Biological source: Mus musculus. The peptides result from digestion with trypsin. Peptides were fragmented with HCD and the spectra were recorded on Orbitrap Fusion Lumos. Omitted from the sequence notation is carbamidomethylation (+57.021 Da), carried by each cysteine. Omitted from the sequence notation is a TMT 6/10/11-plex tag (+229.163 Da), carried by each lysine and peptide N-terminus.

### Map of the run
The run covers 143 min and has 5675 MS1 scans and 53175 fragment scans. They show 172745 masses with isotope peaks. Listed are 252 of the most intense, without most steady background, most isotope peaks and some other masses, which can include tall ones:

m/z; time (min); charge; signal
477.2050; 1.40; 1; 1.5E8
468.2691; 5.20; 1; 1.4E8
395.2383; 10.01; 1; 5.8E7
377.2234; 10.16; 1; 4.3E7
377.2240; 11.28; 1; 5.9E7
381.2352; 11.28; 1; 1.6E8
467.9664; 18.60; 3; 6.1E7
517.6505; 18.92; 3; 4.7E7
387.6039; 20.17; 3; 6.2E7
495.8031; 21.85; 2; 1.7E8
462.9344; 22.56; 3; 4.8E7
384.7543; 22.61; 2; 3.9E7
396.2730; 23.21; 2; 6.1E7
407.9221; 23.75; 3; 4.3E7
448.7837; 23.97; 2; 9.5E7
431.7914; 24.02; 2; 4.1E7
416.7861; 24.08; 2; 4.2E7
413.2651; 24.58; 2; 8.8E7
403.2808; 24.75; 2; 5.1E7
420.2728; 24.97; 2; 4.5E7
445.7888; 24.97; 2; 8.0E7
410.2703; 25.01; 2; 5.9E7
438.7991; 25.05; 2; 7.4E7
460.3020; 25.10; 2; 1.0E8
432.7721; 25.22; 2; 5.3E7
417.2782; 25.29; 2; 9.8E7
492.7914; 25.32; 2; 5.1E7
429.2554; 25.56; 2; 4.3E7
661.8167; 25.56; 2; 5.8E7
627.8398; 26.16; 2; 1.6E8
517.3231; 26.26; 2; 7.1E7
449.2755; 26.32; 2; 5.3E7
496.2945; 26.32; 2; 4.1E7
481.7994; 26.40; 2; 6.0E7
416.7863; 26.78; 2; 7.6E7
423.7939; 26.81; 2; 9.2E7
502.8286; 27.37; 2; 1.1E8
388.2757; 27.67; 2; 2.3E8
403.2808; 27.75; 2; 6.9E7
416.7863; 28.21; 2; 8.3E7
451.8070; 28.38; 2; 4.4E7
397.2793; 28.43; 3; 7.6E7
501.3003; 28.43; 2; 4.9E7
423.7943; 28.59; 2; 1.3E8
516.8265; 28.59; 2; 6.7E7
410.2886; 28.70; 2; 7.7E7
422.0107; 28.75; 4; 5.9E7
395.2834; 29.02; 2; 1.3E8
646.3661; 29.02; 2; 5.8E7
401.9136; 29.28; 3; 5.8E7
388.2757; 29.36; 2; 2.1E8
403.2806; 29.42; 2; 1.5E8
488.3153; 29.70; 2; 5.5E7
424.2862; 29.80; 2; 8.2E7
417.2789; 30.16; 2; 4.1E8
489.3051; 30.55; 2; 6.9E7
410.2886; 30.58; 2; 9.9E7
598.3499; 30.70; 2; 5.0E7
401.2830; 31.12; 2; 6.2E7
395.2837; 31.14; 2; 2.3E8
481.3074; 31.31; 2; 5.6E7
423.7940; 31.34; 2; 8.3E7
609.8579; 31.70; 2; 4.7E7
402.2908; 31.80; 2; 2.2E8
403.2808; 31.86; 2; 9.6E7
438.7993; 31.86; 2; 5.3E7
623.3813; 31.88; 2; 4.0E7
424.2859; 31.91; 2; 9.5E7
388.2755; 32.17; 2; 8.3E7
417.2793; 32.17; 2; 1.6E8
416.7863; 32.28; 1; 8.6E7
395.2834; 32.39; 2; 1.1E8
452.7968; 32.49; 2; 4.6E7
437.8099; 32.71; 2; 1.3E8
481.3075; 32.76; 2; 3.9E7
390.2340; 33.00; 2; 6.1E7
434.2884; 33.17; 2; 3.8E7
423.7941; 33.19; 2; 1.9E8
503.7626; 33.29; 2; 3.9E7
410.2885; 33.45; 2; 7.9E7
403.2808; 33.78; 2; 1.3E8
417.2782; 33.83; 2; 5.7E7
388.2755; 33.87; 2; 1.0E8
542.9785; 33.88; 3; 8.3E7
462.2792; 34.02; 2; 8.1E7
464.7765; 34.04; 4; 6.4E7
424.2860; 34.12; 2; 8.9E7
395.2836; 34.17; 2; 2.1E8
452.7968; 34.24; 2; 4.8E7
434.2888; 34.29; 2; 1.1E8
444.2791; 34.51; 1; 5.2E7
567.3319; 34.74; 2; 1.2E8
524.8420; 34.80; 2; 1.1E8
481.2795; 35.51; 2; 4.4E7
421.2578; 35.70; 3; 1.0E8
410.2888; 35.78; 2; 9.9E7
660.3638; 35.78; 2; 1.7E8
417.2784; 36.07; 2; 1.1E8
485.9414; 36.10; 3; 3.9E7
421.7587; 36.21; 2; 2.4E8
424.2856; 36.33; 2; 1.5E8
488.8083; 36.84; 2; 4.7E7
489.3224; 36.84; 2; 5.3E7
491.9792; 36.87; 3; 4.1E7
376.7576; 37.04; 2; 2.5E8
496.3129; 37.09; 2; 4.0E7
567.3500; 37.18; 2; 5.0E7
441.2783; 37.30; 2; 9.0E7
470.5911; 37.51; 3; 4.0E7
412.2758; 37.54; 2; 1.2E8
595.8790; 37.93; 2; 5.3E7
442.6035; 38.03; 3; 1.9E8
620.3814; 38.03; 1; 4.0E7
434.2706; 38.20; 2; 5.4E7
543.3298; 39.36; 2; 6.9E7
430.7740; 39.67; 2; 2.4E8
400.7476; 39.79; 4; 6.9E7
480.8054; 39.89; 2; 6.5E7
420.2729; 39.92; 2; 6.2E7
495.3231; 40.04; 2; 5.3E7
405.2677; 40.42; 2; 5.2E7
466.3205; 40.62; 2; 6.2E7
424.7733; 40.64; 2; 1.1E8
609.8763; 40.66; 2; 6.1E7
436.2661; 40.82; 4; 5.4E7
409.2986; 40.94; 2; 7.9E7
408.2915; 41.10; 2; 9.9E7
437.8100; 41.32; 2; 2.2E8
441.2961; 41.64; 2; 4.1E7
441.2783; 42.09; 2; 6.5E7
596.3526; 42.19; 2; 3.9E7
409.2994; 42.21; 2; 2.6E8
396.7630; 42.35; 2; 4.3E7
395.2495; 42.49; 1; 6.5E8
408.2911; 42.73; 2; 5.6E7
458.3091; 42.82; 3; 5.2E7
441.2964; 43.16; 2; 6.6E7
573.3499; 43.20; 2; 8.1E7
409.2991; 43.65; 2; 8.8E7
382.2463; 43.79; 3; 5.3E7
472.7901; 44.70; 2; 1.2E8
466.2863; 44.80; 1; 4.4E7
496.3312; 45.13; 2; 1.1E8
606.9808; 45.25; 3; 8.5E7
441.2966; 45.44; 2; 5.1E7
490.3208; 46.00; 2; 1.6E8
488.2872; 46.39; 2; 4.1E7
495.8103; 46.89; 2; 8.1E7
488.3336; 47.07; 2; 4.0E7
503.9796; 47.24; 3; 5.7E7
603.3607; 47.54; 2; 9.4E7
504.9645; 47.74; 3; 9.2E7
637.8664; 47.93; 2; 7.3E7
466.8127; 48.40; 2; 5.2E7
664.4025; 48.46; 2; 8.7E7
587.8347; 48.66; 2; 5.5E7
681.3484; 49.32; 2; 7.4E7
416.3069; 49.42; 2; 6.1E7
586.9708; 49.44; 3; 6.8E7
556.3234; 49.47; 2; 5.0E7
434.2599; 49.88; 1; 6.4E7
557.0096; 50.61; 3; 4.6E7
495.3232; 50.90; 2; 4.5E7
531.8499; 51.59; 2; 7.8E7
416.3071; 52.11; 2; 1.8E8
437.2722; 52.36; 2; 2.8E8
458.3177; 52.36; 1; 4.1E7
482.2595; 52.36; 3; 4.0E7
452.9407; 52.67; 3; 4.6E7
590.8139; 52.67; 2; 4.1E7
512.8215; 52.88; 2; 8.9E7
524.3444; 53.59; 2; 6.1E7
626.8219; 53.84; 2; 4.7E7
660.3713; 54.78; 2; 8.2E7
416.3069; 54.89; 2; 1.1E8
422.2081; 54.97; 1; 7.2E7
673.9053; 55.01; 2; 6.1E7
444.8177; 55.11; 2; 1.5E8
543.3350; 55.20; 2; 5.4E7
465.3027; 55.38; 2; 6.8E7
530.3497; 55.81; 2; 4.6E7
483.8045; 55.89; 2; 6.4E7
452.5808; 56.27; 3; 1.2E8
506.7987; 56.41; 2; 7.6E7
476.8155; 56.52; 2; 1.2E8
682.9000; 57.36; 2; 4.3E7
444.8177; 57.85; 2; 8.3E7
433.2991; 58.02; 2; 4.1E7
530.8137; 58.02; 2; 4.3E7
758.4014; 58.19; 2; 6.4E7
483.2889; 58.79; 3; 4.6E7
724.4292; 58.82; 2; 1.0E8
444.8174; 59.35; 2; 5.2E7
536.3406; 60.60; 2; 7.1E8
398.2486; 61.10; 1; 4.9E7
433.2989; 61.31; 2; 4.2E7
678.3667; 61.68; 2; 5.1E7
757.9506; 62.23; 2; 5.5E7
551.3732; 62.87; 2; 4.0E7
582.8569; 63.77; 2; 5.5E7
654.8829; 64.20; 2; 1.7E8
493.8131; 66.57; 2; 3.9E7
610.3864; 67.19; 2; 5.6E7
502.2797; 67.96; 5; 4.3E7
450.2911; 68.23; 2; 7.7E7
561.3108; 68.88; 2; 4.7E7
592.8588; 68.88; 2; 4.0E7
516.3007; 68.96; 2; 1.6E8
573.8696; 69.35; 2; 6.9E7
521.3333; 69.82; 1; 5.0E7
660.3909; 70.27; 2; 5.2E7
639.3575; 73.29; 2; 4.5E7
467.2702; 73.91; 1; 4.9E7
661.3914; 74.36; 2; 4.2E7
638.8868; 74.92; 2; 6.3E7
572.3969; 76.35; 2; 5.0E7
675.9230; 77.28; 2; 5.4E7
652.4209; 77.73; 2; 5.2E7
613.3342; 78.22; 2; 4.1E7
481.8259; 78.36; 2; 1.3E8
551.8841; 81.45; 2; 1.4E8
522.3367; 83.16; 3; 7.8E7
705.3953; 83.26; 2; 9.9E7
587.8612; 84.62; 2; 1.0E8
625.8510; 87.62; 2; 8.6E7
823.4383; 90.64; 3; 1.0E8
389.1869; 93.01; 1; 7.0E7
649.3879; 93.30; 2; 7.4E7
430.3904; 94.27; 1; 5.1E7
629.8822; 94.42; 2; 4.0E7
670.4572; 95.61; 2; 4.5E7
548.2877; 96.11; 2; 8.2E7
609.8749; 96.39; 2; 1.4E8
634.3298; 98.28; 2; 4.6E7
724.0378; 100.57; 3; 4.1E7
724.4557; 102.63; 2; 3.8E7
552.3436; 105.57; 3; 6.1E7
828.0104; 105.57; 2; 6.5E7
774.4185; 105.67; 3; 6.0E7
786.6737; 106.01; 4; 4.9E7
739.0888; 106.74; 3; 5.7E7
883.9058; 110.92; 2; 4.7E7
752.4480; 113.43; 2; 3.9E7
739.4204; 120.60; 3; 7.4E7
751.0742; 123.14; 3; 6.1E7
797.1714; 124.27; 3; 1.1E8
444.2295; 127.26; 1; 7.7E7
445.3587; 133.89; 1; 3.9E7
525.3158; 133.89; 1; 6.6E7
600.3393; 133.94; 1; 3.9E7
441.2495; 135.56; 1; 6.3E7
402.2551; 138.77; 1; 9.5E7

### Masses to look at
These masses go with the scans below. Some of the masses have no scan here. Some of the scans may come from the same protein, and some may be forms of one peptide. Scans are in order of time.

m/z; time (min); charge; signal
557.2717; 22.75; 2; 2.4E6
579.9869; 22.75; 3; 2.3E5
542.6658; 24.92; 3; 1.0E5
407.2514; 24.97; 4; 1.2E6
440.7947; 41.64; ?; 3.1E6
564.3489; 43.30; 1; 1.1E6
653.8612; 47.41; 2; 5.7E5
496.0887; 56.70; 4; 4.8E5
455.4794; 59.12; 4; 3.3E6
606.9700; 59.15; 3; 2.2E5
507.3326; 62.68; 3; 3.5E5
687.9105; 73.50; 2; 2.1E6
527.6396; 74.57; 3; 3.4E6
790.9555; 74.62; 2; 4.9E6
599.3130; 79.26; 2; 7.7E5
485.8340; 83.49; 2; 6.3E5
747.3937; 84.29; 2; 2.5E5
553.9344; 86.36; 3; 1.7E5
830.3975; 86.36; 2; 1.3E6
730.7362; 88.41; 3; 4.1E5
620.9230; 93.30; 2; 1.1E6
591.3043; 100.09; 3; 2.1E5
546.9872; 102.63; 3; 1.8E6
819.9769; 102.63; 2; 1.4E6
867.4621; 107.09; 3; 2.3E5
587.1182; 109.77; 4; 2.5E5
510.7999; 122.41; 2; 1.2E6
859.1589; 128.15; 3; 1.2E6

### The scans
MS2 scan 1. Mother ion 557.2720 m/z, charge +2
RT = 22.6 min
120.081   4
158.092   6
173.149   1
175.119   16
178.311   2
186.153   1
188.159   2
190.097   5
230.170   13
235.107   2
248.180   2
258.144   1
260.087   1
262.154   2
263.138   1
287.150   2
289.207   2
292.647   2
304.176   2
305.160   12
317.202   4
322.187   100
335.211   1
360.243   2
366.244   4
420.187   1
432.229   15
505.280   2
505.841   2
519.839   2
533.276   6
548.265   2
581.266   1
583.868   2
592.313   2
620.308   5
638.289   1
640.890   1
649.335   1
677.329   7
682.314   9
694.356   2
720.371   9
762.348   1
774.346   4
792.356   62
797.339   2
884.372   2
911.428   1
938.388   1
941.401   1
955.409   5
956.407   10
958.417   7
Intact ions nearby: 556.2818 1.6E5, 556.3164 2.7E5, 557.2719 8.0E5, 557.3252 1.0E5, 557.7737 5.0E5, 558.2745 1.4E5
Interpreted peaks: none
Proposed sequence: no reliable match

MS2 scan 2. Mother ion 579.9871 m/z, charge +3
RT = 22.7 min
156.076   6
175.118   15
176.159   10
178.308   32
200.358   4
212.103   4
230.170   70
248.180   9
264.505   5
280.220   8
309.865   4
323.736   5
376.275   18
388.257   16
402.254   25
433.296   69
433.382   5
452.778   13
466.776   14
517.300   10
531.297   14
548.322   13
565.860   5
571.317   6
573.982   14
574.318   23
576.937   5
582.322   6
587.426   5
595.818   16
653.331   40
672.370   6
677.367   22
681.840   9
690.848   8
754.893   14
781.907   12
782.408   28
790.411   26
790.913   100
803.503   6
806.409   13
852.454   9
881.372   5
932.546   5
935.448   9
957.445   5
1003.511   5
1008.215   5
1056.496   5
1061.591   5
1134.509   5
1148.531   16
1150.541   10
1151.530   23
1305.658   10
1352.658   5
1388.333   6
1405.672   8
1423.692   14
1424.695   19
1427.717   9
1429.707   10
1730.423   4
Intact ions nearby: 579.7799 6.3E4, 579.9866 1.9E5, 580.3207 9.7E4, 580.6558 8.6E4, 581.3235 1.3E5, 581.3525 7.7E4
Interpreted peaks: 376.275 (y1) | 433.296 (y2) | 548.322 (y3) | 677.367 (y4) | 806.409 (y5) | 935.448 (y6) | 1151.530 (y8) | 587.426 (b1) | 803.503 (b3) | 402.254 (b3++) | 932.546 (b4) | 466.776 (b4++) | 1061.591 (b5) | 531.297 (b5++) | 595.818 (b6++) | 1305.658 (b7) | 653.331 (b7++) | 681.840 (b8++) | 1134.509 (y8-NH3) | 573.982 (precursor-H2O+++) | 574.318 (precursor-NH3+++) | 230.170 (cleaved tag)
Proposed sequence: KSEEEEDGK
Certainty: 0.99
Source protein: DNA topoisomerase 1 (Top1, Q04750)

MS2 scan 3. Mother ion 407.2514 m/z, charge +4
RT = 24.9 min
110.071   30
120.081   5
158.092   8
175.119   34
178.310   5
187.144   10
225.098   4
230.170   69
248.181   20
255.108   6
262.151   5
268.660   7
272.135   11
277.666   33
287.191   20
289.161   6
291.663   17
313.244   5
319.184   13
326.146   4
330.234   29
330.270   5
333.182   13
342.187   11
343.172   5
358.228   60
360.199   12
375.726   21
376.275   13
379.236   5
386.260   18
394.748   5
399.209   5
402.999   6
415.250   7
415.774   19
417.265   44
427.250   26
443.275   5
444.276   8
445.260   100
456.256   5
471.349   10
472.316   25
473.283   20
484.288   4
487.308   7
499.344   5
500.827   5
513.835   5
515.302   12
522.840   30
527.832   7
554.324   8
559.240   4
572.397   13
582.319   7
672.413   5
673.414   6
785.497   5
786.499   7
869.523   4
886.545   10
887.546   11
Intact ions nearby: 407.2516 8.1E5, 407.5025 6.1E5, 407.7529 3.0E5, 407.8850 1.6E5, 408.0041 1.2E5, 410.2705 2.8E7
Interpreted peaks: 175.119 (y1) | 289.161 (y2) | 360.199 (y3) | 473.283 (y4) | 415.774 (y5++) | 472.316 (y6++) | 522.840 (y7++) | 287.191 (b1) | 358.228 (b2) | 445.260 (b3) | 582.319 (b4) | 291.663 (b4++) | 342.187 (b5++) | 158.092 (y1-NH3) | 272.135 (y2-NH3) | 343.172 (y3-NH3) | 456.256 (y4-NH3) | 513.835 (y7-H2O++) | 427.250 (b3-H2O) | 333.182 (b5-H2O++) | 330.234 (a2) | 417.265 (a3) | 554.324 (a4) | 402.999 (precursor-NH3++++) | 225.098 (internal-SH) | 326.146 (internal-SHT) | 471.349 (internal-LK) | 572.397 (internal-TLK) | 110.071 (Imm-H) | 230.170 (cleaved tag)
Proposed sequence: GASHTLKLANR
Certainty: 0.99
Source protein: Leukocyte elastase inhibitor A (Serpinb1a, Q9D154) (or a close relative)

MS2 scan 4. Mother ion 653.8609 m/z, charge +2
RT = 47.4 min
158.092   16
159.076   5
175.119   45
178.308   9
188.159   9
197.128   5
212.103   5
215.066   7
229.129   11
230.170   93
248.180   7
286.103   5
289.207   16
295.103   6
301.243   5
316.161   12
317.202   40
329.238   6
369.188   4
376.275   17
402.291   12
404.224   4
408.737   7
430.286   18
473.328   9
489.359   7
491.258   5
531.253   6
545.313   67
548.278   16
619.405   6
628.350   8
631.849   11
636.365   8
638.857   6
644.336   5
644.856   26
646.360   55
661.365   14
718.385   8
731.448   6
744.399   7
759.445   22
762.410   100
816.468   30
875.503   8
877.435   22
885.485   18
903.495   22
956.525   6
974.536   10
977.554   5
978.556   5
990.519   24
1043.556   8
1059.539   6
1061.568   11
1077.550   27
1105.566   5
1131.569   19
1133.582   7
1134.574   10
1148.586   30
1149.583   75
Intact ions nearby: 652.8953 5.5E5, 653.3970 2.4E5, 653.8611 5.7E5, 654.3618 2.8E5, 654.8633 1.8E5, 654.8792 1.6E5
Interpreted peaks: 175.119 (y1) | 404.224 (y4) | 491.258 (y5) | 548.278 (y6) | 661.365 (y7) | 762.410 (y8) | 877.435 (y9) | 990.519 (y10) | 317.202 (b1) | 430.286 (b2) | 545.313 (b3) | 646.360 (b4) | 759.445 (b5) | 816.468 (b6) | 903.495 (b7) | 974.536 (b8) | 1061.568 (b9) | 158.092 (y1-NH3) | 229.129 (y2-NH3) | 316.161 (y3-NH3) | 531.253 (y6-NH3) | 644.336 (y7-NH3) | 744.399 (y8-H2O) | 628.350 (b4-H2O) | 885.485 (b7-H2O) | 956.525 (b8-H2O) | 1043.556 (b9-H2O) | 289.207 (a1) | 402.291 (a2) | 731.448 (a5) | 875.503 (a7) | 644.856 (precursor-H2O++) | 159.076 (internal-SA) | 230.170 (cleaved tag)
Proposed sequence: SIDTLGSASAR
Certainty: 0.99
Source protein: Acyl-CoA dehydrogenase family member 11 (Acad11, Q80XL6)

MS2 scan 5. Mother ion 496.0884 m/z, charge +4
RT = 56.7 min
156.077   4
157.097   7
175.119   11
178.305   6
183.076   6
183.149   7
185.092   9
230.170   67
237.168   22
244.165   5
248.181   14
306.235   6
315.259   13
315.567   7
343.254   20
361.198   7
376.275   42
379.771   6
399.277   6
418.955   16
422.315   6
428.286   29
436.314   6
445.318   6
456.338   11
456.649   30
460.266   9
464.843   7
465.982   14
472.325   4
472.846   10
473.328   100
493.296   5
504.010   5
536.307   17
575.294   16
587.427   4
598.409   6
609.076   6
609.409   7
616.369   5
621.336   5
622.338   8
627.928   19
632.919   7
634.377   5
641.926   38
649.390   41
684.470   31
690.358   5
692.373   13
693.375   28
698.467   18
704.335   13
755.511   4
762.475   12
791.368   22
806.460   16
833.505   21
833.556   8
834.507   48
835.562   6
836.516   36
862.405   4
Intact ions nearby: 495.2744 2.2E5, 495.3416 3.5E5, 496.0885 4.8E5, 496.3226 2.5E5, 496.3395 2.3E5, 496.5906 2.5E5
Interpreted peaks: 376.275 (y1) | 473.328 (y2) | 237.168 (y2++) | 587.427 (b1) | 472.846 (b2++) | 315.567 (b2+++) | 598.409 (b5++) | 399.277 (b5+++) | 641.926 (b6++) | 428.286 (b6+++) | 698.467 (b7++) | 465.982 (b7+++) | 632.919 (b6-H2O++) | 230.170 (cleaved tag)
Proposed sequence: KKPPGSLLPK
Certainty: 0.99
Source protein: Acyl-CoA dehydrogenase family member 11 (Acad11, Q80XL6)

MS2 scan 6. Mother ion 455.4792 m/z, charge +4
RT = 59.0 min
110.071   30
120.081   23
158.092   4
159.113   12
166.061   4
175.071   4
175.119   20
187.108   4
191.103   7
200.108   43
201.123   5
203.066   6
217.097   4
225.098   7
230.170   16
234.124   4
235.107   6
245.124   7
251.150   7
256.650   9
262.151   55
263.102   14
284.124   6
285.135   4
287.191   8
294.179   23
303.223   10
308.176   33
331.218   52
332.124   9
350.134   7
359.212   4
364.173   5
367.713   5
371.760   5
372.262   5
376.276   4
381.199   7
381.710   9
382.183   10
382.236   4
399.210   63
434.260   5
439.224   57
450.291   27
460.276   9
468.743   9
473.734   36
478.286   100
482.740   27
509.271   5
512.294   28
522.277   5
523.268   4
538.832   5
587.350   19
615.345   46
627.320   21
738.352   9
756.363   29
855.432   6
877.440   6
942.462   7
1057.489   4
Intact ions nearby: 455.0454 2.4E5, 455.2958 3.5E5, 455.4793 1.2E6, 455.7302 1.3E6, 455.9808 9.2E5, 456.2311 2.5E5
Interpreted peaks: 175.119 (y1) | 262.151 (y2) | 399.210 (y3) | 200.108 (y3++) | 512.294 (y4) | 256.650 (y4++) | 627.320 (y5) | 756.363 (y6) | 855.432 (y7) | 942.462 (y8) | 1057.489 (y9) | 331.218 (b1) | 478.286 (b2) | 615.345 (b3) | 308.176 (b3++) | 381.710 (b4++) | 877.440 (b5) | 439.224 (b5++) | 482.740 (b6++) | 158.092 (y1-NH3) | 245.124 (y2-NH3) | 381.199 (y3-H2O) | 382.183 (y3-NH3) | 191.103 (y3-H2O++) | 738.352 (y6-H2O) | 460.276 (b2-H2O) | 473.734 (b6-H2O++) | 523.268 (b7-H2O++) | 303.223 (a1) | 450.291 (a2) | 587.350 (a3) | 159.113 (internal-SV-CO) | 175.071 (internal-DS-CO) | 187.108 (internal-SV) | 203.066 (internal-DS) | 225.098 (internal-HS) | 235.107 (internal-FD-CO) | 251.150 (internal-IH) | 263.102 (internal-FD) | 285.135 (internal-FH) | 332.124 (internal-FDS-H2O) | 350.134 (internal-FDS) | 110.071 (Imm-H) | 120.081 (Imm-F) | 230.170 (cleaved tag)
Proposed sequence: TFHFDSVEDIHSR
Certainty: 0.99
Source protein: Leukocyte elastase inhibitor A (Serpinb1a, Q9D154)

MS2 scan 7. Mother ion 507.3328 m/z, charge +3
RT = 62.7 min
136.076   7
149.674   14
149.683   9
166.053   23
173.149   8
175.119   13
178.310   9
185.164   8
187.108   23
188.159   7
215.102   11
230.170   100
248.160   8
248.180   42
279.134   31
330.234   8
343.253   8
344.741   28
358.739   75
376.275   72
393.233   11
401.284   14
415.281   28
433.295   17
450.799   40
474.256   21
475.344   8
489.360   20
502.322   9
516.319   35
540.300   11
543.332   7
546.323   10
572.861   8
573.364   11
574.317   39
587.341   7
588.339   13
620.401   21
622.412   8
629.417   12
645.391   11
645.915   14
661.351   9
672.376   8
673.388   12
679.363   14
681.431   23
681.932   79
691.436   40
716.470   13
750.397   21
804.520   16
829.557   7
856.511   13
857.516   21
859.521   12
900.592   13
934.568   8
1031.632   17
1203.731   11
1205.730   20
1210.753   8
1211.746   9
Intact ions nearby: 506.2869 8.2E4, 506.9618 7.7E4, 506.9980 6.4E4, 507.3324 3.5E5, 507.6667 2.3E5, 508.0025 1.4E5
Interpreted peaks: 376.275 (y1) | 489.360 (y2) | 620.401 (y3) | 691.436 (y4) | 804.520 (y5) | 716.470 (b2) | 358.739 (b2++) | 829.557 (b3) | 415.281 (b3++) | 900.592 (b4) | 450.799 (b4++) | 1031.632 (b5) | 516.319 (b5++) | 572.861 (b6++) | 230.170 (cleaved tag) | 573.364 (b6++ 13C)
Proposed sequence: KEIAMIK
Certainty: 0.99
Source protein: Acyl-CoA dehydrogenase family member 11 (Acad11, Q80XL6)

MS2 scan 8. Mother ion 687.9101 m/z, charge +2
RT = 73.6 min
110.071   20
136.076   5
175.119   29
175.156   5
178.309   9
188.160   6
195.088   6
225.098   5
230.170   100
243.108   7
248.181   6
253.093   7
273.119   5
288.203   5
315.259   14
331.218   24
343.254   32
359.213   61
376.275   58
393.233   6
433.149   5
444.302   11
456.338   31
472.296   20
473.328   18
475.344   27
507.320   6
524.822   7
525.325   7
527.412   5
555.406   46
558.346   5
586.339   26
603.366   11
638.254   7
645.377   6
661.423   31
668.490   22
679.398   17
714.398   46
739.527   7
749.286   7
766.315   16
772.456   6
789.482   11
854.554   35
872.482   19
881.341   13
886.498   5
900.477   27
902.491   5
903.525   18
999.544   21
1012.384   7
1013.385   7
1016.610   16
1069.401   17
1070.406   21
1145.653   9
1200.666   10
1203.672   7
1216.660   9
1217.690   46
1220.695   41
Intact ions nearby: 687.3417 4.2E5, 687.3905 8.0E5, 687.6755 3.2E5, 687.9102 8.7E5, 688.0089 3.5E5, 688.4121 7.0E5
Interpreted peaks: 376.275 (y1) | 475.344 (y2) | 661.423 (y3) | 789.482 (y4) | 903.525 (y5) | 1016.610 (y6) | 359.213 (b1) | 472.296 (b2) | 586.339 (b3) | 714.398 (b4) | 900.477 (b5) | 999.544 (b6) | 772.456 (y4-NH3) | 886.498 (y5-NH3) | 331.218 (a1) | 444.302 (a2) | 558.346 (a3) | 872.482 (a5) | 679.398 (precursor-NH3++) | 230.170 (cleaved tag)
Proposed sequence: EINQWVK
Certainty: 0.99
Source protein: Leukocyte elastase inhibitor A (Serpinb1a, Q9D154) (or a close relative)

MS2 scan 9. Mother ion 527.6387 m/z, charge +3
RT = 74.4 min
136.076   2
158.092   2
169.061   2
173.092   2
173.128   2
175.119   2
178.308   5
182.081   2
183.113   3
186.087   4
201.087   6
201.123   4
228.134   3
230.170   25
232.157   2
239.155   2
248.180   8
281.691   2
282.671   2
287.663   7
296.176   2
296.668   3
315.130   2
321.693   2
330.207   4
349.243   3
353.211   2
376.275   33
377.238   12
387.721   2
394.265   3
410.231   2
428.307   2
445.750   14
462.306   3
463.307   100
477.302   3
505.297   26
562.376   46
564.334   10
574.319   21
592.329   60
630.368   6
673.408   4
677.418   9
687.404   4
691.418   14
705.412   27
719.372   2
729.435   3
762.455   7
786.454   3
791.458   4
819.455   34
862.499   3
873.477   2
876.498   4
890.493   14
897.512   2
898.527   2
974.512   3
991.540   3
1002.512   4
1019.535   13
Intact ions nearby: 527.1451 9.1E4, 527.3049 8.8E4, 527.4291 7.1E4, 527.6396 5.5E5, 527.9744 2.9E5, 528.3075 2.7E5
Interpreted peaks: 376.275 (y1) | 463.307 (y2) | 232.157 (y2++) | 562.376 (y3) | 281.691 (y3++) | 691.418 (y4) | 762.455 (y5) | 876.498 (y6) | 377.238 (b1) | 505.297 (b2) | 592.329 (b3) | 705.412 (b4) | 819.455 (b5) | 890.493 (b6) | 1019.535 (b7) | 673.408 (y4-H2O) | 574.319 (b3-H2O) | 687.404 (b4-H2O) | 1002.512 (b7-NH3) | 349.243 (a1) | 477.302 (a2) | 564.334 (a3) | 677.418 (a4) | 791.458 (a5) | 862.499 (a6) | 991.540 (a7) | 158.092 (internal-NA-CO) | 173.092 (internal-AE-CO) | 173.128 (internal-SL-CO) | 183.113 (internal-SL-H2O) | 186.087 (internal-NA) | 201.087 (internal-AE) | 201.123 (internal-SL) | 228.134 (internal-LN) | 315.130 (internal-NAE) | 230.170 (cleaved tag)
Proposed sequence: FQSLNAEVSK
Certainty: 0.99
Source protein: Leukocyte elastase inhibitor A (Serpinb1a, Q9D154)

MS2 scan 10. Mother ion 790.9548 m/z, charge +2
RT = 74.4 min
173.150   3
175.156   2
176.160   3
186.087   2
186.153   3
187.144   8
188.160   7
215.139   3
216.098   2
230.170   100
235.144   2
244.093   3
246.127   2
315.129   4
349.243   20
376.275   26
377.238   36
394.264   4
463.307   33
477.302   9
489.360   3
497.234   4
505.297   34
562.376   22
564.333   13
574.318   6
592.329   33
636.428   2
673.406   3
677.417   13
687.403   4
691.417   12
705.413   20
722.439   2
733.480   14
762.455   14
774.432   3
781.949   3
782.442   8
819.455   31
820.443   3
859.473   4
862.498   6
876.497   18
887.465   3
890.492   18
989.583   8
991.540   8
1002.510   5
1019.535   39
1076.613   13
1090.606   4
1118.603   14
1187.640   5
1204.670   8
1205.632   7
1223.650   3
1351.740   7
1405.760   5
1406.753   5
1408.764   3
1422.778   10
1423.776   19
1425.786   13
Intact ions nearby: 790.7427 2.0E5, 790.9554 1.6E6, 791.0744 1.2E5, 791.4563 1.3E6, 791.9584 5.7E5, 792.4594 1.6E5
Same neutral mass as scan 9, in a different charge state and at about the same time. Shared peaks include scan 9's b6, b7, y1, y2, y3, y4, y5 and y6.
Interpreted peaks: 376.275 (y1) | 463.307 (y2) | 562.376 (y3) | 691.417 (y4) | 762.455 (y5) | 876.497 (y6) | 989.583 (y7) | 1076.613 (y8) | 1204.670 (y9) | 377.238 (b1) | 505.297 (b2) | 592.329 (b3) | 705.413 (b4) | 819.455 (b5) | 890.492 (b6) | 1019.535 (b7) | 1118.603 (b8) | 1205.632 (b9) | 673.406 (y4-H2O) | 859.473 (y6-NH3) | 574.318 (b3-H2O) | 687.403 (b4-H2O) | 1002.510 (b7-NH3) | 349.243 (a1) | 477.302 (a2) | 564.333 (a3) | 677.417 (a4) | 862.498 (a6) | 991.540 (a7) | 1090.606 (a8) | 781.949 (precursor-H2O++) | 782.442 (precursor-NH3++) | 186.087 (internal-NA) | 216.098 (internal-QS) | 315.129 (internal-NAE) | 230.170 (cleaved tag)
Proposed sequence: FQSLNAEVSK
Certainty: 0.99
Source protein: Leukocyte elastase inhibitor A (Serpinb1a, Q9D154)

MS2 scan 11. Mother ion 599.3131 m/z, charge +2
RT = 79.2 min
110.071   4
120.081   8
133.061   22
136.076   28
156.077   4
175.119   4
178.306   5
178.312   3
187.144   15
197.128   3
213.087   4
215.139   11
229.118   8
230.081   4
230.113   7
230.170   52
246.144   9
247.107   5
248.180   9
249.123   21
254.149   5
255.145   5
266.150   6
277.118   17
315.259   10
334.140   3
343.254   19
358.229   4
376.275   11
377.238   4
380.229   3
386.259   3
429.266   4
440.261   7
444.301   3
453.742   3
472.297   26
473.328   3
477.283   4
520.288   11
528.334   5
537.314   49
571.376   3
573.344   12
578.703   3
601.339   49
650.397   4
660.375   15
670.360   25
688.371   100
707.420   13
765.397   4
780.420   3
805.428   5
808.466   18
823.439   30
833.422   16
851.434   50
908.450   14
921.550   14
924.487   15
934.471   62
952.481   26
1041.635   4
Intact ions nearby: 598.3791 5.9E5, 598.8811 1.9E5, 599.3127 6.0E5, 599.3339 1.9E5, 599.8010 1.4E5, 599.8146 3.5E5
Interpreted peaks: 133.061 (y1) | 246.144 (y2) | 343.254 (b1) | 472.297 (b2) | 601.339 (b3) | 688.371 (b4) | 851.434 (b5) | 952.481 (b6) | 229.118 (y2-NH3) | 670.360 (b4-H2O) | 833.422 (b5-H2O) | 934.471 (b6-H2O) | 315.259 (a1) | 444.301 (a2) | 573.344 (a3) | 660.375 (a4) | 823.439 (a5) | 924.487 (a6) | 187.144 (internal-TL-CO) | 197.128 (internal-TL-H2O) | 215.139 (internal-TL) | 136.076 (Imm-Y) | 230.170 (cleaved tag)
Proposed sequence: IEESYTLN
Certainty: 0.99
Source protein: Leukocyte elastase inhibitor A (Serpinb1a, Q9D154)

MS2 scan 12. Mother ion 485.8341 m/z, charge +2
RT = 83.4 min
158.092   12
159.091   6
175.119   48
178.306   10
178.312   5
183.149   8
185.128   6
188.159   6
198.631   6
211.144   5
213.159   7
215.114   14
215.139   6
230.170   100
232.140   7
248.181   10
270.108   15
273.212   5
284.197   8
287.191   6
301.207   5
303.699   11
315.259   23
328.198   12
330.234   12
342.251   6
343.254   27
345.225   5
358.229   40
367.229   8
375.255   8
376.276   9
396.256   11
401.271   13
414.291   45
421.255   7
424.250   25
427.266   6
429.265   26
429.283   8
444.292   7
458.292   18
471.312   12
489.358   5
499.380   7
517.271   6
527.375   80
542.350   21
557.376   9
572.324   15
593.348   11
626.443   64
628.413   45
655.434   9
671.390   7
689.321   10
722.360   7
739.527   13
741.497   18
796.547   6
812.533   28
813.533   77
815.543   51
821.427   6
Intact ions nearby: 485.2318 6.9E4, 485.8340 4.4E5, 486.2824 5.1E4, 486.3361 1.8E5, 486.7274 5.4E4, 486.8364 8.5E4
Interpreted peaks: 175.119 (y1) | 232.140 (y2) | 345.225 (y3) | 444.292 (y4) | 557.376 (y5) | 628.413 (y6) | 343.254 (b1) | 414.291 (b2) | 527.375 (b3) | 626.443 (b4) | 739.527 (b5) | 796.547 (b6) | 158.092 (y1-NH3) | 215.114 (y2-NH3) | 328.198 (y3-NH3) | 427.266 (y4-NH3) | 315.259 (a1) | 499.380 (a3) | 284.197 (internal-AIV) | 230.170 (cleaved tag)
Proposed sequence: IAIVLGR
Certainty: 0.99
Source protein: Acyl-CoA dehydrogenase family member 11 (Acad11, Q80XL6) (or a close relative)

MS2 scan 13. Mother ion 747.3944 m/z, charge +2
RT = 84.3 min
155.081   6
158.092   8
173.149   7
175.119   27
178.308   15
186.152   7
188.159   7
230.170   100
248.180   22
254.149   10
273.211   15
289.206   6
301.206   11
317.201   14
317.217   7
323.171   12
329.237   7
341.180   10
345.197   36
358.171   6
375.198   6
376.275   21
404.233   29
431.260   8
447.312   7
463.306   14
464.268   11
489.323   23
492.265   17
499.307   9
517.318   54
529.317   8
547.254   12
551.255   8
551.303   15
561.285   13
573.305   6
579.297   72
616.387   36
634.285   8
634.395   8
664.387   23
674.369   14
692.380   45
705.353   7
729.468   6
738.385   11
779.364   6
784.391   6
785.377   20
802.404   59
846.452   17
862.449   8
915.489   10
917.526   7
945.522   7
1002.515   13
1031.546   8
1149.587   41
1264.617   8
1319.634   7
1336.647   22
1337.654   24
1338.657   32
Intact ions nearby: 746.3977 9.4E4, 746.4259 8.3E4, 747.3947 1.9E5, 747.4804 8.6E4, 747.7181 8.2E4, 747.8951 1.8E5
Interpreted peaks: 175.119 (y1) | 375.198 (y3) | 705.353 (y7) | 802.404 (y8) | 915.489 (y9) | 1002.515 (y10) | 1149.587 (y11) | 345.197 (b1) | 492.265 (b2) | 579.297 (b3) | 692.380 (b4) | 846.452 (b6) | 945.522 (b7) | 158.092 (y1-NH3) | 358.171 (y3-NH3) | 784.391 (y8-H2O) | 785.377 (y8-NH3) | 561.285 (b3-H2O) | 674.369 (b4-H2O) | 317.201 (a1) | 464.268 (a2) | 551.303 (a3) | 664.387 (a4) | 917.526 (a7) | 738.385 (precursor-H2O++) | 155.081 (internal-PG) | 254.149 (internal-PGV) | 341.180 (internal-PGVS) | 230.170 (cleaved tag)
Proposed sequence: DFSIPGVSSAER
Certainty: 0.99
Source protein: Acyl-CoA dehydrogenase family member 11 (Acad11, Q80XL6)

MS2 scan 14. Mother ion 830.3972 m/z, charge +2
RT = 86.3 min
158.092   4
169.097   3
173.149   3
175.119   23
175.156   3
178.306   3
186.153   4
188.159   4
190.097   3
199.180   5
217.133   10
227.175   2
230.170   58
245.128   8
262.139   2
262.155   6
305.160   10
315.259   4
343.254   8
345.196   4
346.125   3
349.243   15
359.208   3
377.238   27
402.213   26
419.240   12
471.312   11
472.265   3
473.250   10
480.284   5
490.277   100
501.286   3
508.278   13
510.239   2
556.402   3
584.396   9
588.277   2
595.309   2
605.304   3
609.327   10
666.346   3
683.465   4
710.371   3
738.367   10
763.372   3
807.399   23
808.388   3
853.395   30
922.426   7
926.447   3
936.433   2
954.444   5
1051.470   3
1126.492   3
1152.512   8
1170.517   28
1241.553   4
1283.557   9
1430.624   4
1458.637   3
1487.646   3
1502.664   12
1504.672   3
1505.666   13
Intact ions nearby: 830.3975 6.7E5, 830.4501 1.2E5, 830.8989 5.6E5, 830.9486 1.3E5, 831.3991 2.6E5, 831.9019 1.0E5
Interpreted peaks: 175.119 (y1) | 419.240 (y3) | 490.277 (y4) | 605.304 (y5) | 807.399 (y7) | 922.426 (y8) | 1051.470 (y9) | 1152.512 (y10) | 1283.557 (y11) | 377.238 (b1) | 508.278 (b2) | 609.327 (b3) | 738.367 (b4) | 853.395 (b5) | 954.444 (b6) | 1170.517 (b8) | 1241.553 (b9) | 158.092 (y1-NH3) | 305.160 (y2-NH3) | 402.213 (y3-NH3) | 472.265 (y4-H2O) | 473.250 (y4-NH3) | 588.277 (y5-NH3) | 936.433 (b6-H2O) | 349.243 (a1) | 480.284 (a2) | 710.371 (a4) | 926.447 (a6) | 169.097 (internal-AP) | 217.133 (internal-PF-CO) | 245.128 (internal-PF) | 346.125 (internal-TED) | 230.170 (cleaved tag)
Proposed sequence: FMTEDTTDAPFR
Certainty: 0.99
Source protein: Leukocyte elastase inhibitor A (Serpinb1a, Q9D154)

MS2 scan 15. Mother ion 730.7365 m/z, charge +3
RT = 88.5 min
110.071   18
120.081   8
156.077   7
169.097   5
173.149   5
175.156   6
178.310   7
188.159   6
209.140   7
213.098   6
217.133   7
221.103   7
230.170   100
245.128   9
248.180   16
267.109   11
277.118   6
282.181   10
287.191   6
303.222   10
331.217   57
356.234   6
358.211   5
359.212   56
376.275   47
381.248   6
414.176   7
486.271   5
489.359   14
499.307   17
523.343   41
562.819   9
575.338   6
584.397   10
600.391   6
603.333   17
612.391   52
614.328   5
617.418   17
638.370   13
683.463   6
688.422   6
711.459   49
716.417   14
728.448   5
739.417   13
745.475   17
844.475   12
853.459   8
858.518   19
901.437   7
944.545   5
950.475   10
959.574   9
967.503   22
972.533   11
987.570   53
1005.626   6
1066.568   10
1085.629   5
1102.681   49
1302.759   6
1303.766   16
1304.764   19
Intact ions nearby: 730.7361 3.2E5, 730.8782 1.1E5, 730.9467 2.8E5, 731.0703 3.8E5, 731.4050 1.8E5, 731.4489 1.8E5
Interpreted peaks: 376.275 (y1) | 523.343 (y2) | 638.370 (y3) | 739.417 (y4) | 853.459 (y5) | 967.503 (y6) | 1066.568 (y7) | 331.217 (b1) | 499.307 (b3) | 612.391 (b4) | 711.459 (b5) | 987.570 (b7) | 562.819 (b8++) | 950.475 (y6-NH3) | 303.222 (a1) | 584.397 (a4) | 683.463 (a5) | 959.574 (a7) | 169.097 (internal-PA) | 267.109 (internal-EH) | 277.118 (internal-FE) | 282.181 (internal-PAL) | 381.248 (internal-PALV) | 414.176 (internal-FEH) | 110.071 (Imm-H) | 120.081 (Imm-F) | 230.170 (cleaved tag)
Proposed sequence: TPALVFEHVNNTDFK
Certainty: 0.99
Source protein: Casein kinase II subunit alpha (Csnk2a1, Q60737)

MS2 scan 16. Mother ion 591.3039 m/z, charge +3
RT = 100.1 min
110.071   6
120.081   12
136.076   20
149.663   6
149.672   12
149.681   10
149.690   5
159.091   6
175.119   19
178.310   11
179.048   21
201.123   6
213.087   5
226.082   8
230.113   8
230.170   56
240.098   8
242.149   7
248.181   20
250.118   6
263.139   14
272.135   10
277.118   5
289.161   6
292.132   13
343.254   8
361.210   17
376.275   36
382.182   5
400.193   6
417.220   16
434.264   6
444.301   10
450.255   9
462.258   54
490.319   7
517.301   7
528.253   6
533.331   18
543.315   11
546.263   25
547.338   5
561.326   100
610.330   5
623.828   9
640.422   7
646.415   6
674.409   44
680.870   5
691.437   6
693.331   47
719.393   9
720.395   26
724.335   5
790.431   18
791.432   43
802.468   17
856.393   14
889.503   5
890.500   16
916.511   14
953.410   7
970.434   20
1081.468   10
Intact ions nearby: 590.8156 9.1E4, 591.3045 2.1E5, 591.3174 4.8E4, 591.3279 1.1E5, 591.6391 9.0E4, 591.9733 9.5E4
Interpreted peaks: 175.119 (y1) | 289.161 (y2) | 417.220 (y3) | 546.263 (y4) | 693.331 (y5) | 856.393 (y6) | 970.434 (y7) | 361.210 (b1) | 462.258 (b2) | 561.326 (b3) | 674.409 (b4) | 802.468 (b5) | 916.511 (b6) | 272.135 (y2-NH3) | 400.193 (y3-NH3) | 528.253 (y4-H2O) | 953.410 (y7-NH3) | 1081.468 (y8-NH3) | 543.315 (b3-H2O) | 434.264 (a2) | 533.331 (a3) | 646.415 (a4) | 201.123 (internal-TV) | 242.149 (internal-LQ) | 277.118 (internal-FE) | 120.081 (Imm-F) | 136.076 (Imm-Y) | 230.170 (cleaved tag)
Proposed sequence: MTVLQNYFEQNR
Certainty: 0.99
Source protein: V-type proton ATPase subunit G 1 (Atp6v1g1, Q9CR51)

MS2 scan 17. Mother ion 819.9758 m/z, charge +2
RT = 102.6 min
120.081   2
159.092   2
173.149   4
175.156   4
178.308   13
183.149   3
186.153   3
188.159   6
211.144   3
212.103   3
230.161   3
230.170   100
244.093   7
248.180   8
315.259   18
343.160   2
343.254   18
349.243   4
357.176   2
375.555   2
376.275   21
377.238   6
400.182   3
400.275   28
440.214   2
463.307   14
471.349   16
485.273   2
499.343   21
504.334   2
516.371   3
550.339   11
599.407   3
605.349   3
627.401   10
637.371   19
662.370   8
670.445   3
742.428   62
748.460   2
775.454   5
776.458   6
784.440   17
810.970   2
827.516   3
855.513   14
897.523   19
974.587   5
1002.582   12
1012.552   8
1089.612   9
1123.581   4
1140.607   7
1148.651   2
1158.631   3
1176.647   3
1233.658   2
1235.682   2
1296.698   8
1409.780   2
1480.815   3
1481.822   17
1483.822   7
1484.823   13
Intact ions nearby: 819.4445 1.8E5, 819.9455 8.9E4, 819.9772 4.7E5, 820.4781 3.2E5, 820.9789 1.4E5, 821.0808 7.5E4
Interpreted peaks: 376.275 (y1) | 463.307 (y2) | 550.339 (y3) | 637.371 (y4) | 784.440 (y5) | 897.523 (y6) | 1012.552 (y7) | 1140.607 (y8) | 1296.698 (y10) | 343.254 (b1) | 400.275 (b2) | 499.343 (b3) | 627.401 (b4) | 742.428 (b5) | 855.513 (b6) | 1002.582 (b7) | 1089.612 (b8) | 1176.647 (b9) | 1123.581 (y8-NH3) | 1158.631 (b9-H2O) | 315.259 (a1) | 471.349 (a3) | 599.407 (a4) | 827.516 (a6) | 974.587 (a7) | 1148.651 (a9) | 810.970 (precursor-H2O++) | 244.093 (internal-QD) | 343.160 (internal-VQD) | 357.176 (internal-QDL) | 400.182 (internal-GVQD) | 120.081 (Imm-F) | 230.170 (cleaved tag)
Proposed sequence: LGVQDLFSSSK
Certainty: 0.99
Source protein: Leukocyte elastase inhibitor A (Serpinb1a, Q9D154) (or a close relative)

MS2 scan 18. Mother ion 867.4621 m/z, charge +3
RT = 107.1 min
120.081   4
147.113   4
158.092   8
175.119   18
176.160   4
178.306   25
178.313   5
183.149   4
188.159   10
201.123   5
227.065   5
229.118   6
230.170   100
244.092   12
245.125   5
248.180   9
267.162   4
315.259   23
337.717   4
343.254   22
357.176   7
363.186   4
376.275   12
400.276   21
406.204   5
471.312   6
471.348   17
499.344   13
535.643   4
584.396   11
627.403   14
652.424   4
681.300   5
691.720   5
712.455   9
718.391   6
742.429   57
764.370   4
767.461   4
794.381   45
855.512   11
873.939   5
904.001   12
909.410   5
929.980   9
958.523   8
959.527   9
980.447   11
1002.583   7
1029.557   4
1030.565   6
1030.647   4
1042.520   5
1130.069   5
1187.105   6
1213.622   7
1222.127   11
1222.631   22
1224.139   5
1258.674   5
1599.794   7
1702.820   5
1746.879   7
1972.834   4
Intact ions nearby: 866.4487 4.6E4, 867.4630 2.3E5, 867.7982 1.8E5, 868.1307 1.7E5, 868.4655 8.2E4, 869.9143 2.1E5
Relative to scan 17, the neutral mass is about 961.43 Da heavier. Shared peaks include that scan's b1, b2, b3, b4, b5, b6 and b7.
Interpreted peaks: 175.119 (y1) | 406.204 (y4) | 681.300 (y7) | 794.381 (y8) | 909.410 (y9) | 980.447 (y10) | 929.980 (y16++) | 343.254 (b1) | 400.276 (b2) | 499.344 (b3) | 627.403 (b4) | 742.429 (b5) | 855.512 (b6) | 1002.583 (b7) | 904.001 (b13++) | 158.092 (y1-NH3) | 245.125 (y2-NH3) | 1042.520 (y18-H2O++) | 315.259 (a1) | 471.348 (a3) | 201.123 (internal-LS) | 229.118 (internal-DL) | 244.092 (internal-QD) | 357.176 (internal-QDL) | 120.081 (Imm-F) | 230.170 (cleaved tag)
Proposed sequence: LGVQDLFSSSKADLSGMSGSR
Certainty: 0.99
Source protein: Leukocyte elastase inhibitor A (Serpinb1a, Q9D154) (or a close relative)

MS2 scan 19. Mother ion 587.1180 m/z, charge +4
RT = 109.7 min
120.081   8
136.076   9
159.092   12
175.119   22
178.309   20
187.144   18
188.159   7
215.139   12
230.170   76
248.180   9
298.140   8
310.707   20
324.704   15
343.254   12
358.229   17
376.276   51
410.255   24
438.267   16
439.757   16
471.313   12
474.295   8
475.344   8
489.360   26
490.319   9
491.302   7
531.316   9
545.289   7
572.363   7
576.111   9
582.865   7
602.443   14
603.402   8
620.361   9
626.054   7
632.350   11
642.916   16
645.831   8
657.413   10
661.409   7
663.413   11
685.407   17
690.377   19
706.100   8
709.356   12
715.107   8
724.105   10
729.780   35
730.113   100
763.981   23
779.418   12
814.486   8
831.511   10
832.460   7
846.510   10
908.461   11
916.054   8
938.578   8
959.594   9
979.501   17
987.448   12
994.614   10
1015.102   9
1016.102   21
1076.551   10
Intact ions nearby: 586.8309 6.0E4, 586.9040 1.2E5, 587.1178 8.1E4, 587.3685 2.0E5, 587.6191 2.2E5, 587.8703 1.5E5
Interpreted peaks: 175.119 (y1) | 410.255 (y4++) | 531.316 (y6++) | 994.614 (y12++) | 663.413 (y12+++) | 358.229 (b1) | 471.313 (b2) | 572.363 (b3) | 814.486 (b5) | 642.916 (b7++) | 763.981 (b9++) | 582.865 (precursor-NH3++++) | 159.092 (Imm-W) | 230.170 (cleaved tag)
Proposed sequence: QITLEKLLEWTKR
Certainty: 0.99
Source protein: Leukocyte elastase inhibitor A (Serpinb1a, Q9D154)

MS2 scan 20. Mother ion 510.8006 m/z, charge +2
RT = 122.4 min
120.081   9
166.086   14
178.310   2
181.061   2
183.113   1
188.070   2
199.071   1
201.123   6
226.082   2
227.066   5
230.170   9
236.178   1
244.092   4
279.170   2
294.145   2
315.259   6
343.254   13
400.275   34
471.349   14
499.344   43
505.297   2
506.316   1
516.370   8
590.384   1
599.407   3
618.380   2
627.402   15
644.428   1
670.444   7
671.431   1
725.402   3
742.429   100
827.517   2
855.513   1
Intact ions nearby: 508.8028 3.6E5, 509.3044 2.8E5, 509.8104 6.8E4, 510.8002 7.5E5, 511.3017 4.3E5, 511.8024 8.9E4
Relative to scan 17, the neutral mass is about 618.35 Da lighter. The peaks in common include that scan's b1, b2, b3, b4, b5 and b6. Shifted by that mass: scan 17's y5 to 166.086 (y1 here), y6 to 279.170 (y2 here).
Interpreted peaks: 166.086 (y1) | 279.170 (y2) | 343.254 (b1) | 400.275 (b2) | 499.344 (b3) | 627.402 (b4) | 742.429 (b5) | 855.513 (b6) | 725.402 (b5-NH3) | 315.259 (a1) | 471.349 (a3) | 599.407 (a4) | 827.517 (a6) | 244.092 (internal-QD) | 120.081 (Imm-F) | 230.170 (cleaved tag)
Proposed sequence: LGVQDLF
Certainty: 0.99
Source protein: Leukocyte elastase inhibitor A (Serpinb1a, Q9D154) (or a close relative)

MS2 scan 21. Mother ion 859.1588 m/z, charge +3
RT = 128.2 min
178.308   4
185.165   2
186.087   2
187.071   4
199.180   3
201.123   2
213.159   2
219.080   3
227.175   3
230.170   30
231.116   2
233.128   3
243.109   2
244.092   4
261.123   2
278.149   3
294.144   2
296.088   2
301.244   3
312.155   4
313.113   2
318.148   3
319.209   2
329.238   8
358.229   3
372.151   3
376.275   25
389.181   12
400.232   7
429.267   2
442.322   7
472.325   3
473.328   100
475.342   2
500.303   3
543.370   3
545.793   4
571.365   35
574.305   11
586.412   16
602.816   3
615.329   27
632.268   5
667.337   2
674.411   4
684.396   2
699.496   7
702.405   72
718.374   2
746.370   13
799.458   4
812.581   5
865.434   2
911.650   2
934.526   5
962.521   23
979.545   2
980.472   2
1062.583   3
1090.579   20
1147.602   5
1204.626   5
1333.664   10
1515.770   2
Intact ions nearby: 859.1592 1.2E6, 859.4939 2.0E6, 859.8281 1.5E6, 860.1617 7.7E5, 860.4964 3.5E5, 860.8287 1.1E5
Interpreted peaks: 376.275 (y1) | 473.328 (y2) | 586.412 (y3) | 699.496 (y4) | 812.581 (y5) | 911.650 (y6) | 329.238 (b1) | 442.322 (b2) | 571.365 (b3) | 702.405 (b4) | 799.458 (b5) | 962.521 (b6) | 1090.579 (b7) | 1147.602 (b8) | 1204.626 (b9) | 1333.664 (b10) | 684.396 (b4-H2O) | 1515.770 (b12-H2O) | 301.244 (a1) | 543.370 (a3) | 674.411 (a4) | 934.526 (a6) | 1062.583 (a7) | 185.165 (internal-VI-CO) | 186.087 (internal-QG) | 187.071 (internal-GE) | 199.180 (internal-IL-CO) | 201.123 (internal-LS) | 213.159 (internal-VI) | 219.080 (internal-SM) | 227.175 (internal-IL) | 231.116 (internal-MV) | 233.128 (internal-PY-CO) | 243.109 (internal-QGG) | 244.092 (internal-GGE) | 261.123 (internal-PY) | 318.148 (internal-SMV) | 372.151 (internal-QGGE) | 389.181 (internal-PYQ) | 632.268 (internal-PYQGGE) | 230.170 (cleaved tag)
Proposed sequence: VLEMPYQGGELSMVILLPK
Certainty: 0.99
Source protein: Leukocyte elastase inhibitor A (Serpinb1a, Q9D154)

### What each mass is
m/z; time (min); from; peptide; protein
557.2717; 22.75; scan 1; unknown; -
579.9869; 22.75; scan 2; KSEEEEDGK; Top1
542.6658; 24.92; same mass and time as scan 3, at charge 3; GASHTLKLANR; Serpinb1a (or a close relative)
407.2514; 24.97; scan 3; GASHTLKLANR; Serpinb1a (or a close relative)
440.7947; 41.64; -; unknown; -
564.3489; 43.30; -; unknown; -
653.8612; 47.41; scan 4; SIDTLGSASAR; Acad11
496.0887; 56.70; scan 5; KKPPGSLLPK; Acad11
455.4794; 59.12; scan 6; TFHFDSVEDIHSR; Serpinb1a
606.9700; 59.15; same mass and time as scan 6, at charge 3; TFHFDSVEDIHSR; Serpinb1a
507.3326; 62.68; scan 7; KEIAMIK; Acad11
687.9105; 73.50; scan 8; EINQWVK; Serpinb1a (or a close relative)
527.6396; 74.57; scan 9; FQSLNAEVSK; Serpinb1a
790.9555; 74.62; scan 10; FQSLNAEVSK; Serpinb1a
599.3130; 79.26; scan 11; IEESYTLN; Serpinb1a
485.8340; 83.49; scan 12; IAIVLGR; Acad11 (or a close relative)
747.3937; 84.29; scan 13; DFSIPGVSSAER; Acad11
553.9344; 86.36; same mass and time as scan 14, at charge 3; FMTEDTTDAPFR; Serpinb1a
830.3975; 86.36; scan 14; FMTEDTTDAPFR; Serpinb1a
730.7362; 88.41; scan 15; TPALVFEHVNNTDFK; Csnk2a1
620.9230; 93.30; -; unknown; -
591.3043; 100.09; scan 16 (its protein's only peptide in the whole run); MTVLQNYFEQNR; Atp6v1g1 (rests on one peptide)
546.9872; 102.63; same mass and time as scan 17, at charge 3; LGVQDLFSSSK; Serpinb1a (or a close relative)
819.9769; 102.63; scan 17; LGVQDLFSSSK; Serpinb1a (or a close relative)
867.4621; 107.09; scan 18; LGVQDLFSSSKADLSGMSGSR; Serpinb1a (or a close relative)
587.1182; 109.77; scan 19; QITLEKLLEWTKR; Serpinb1a
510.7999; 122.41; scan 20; LGVQDLF; Serpinb1a (or a close relative)
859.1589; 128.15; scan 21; VLEMPYQGGELSMVILLPK; Serpinb1a

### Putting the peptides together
- Scans 3, 6, 8, 9, 10, 11, 14, 17, 18, 19, 20 and 21: 11 peptides of Leukocyte elastase inhibitor A (Serpinb1a, Q9D154). These scans cover residues 57-79, 81-91, 131-137, 175-186, 216-234, 249-261, 278-285 and 291-311 of its 379 residues. 5 of the peptides could also come from a close relative.
- Scans 4, 5, 7, 12 and 13: 5 peptides of Acyl-CoA dehydrogenase family member 11 (Acad11, Q80XL6). These scans cover residues 69-78, 129-140, 548-554 and 693-710 of its 779 residues. 1 of the peptides could also come from a close relative.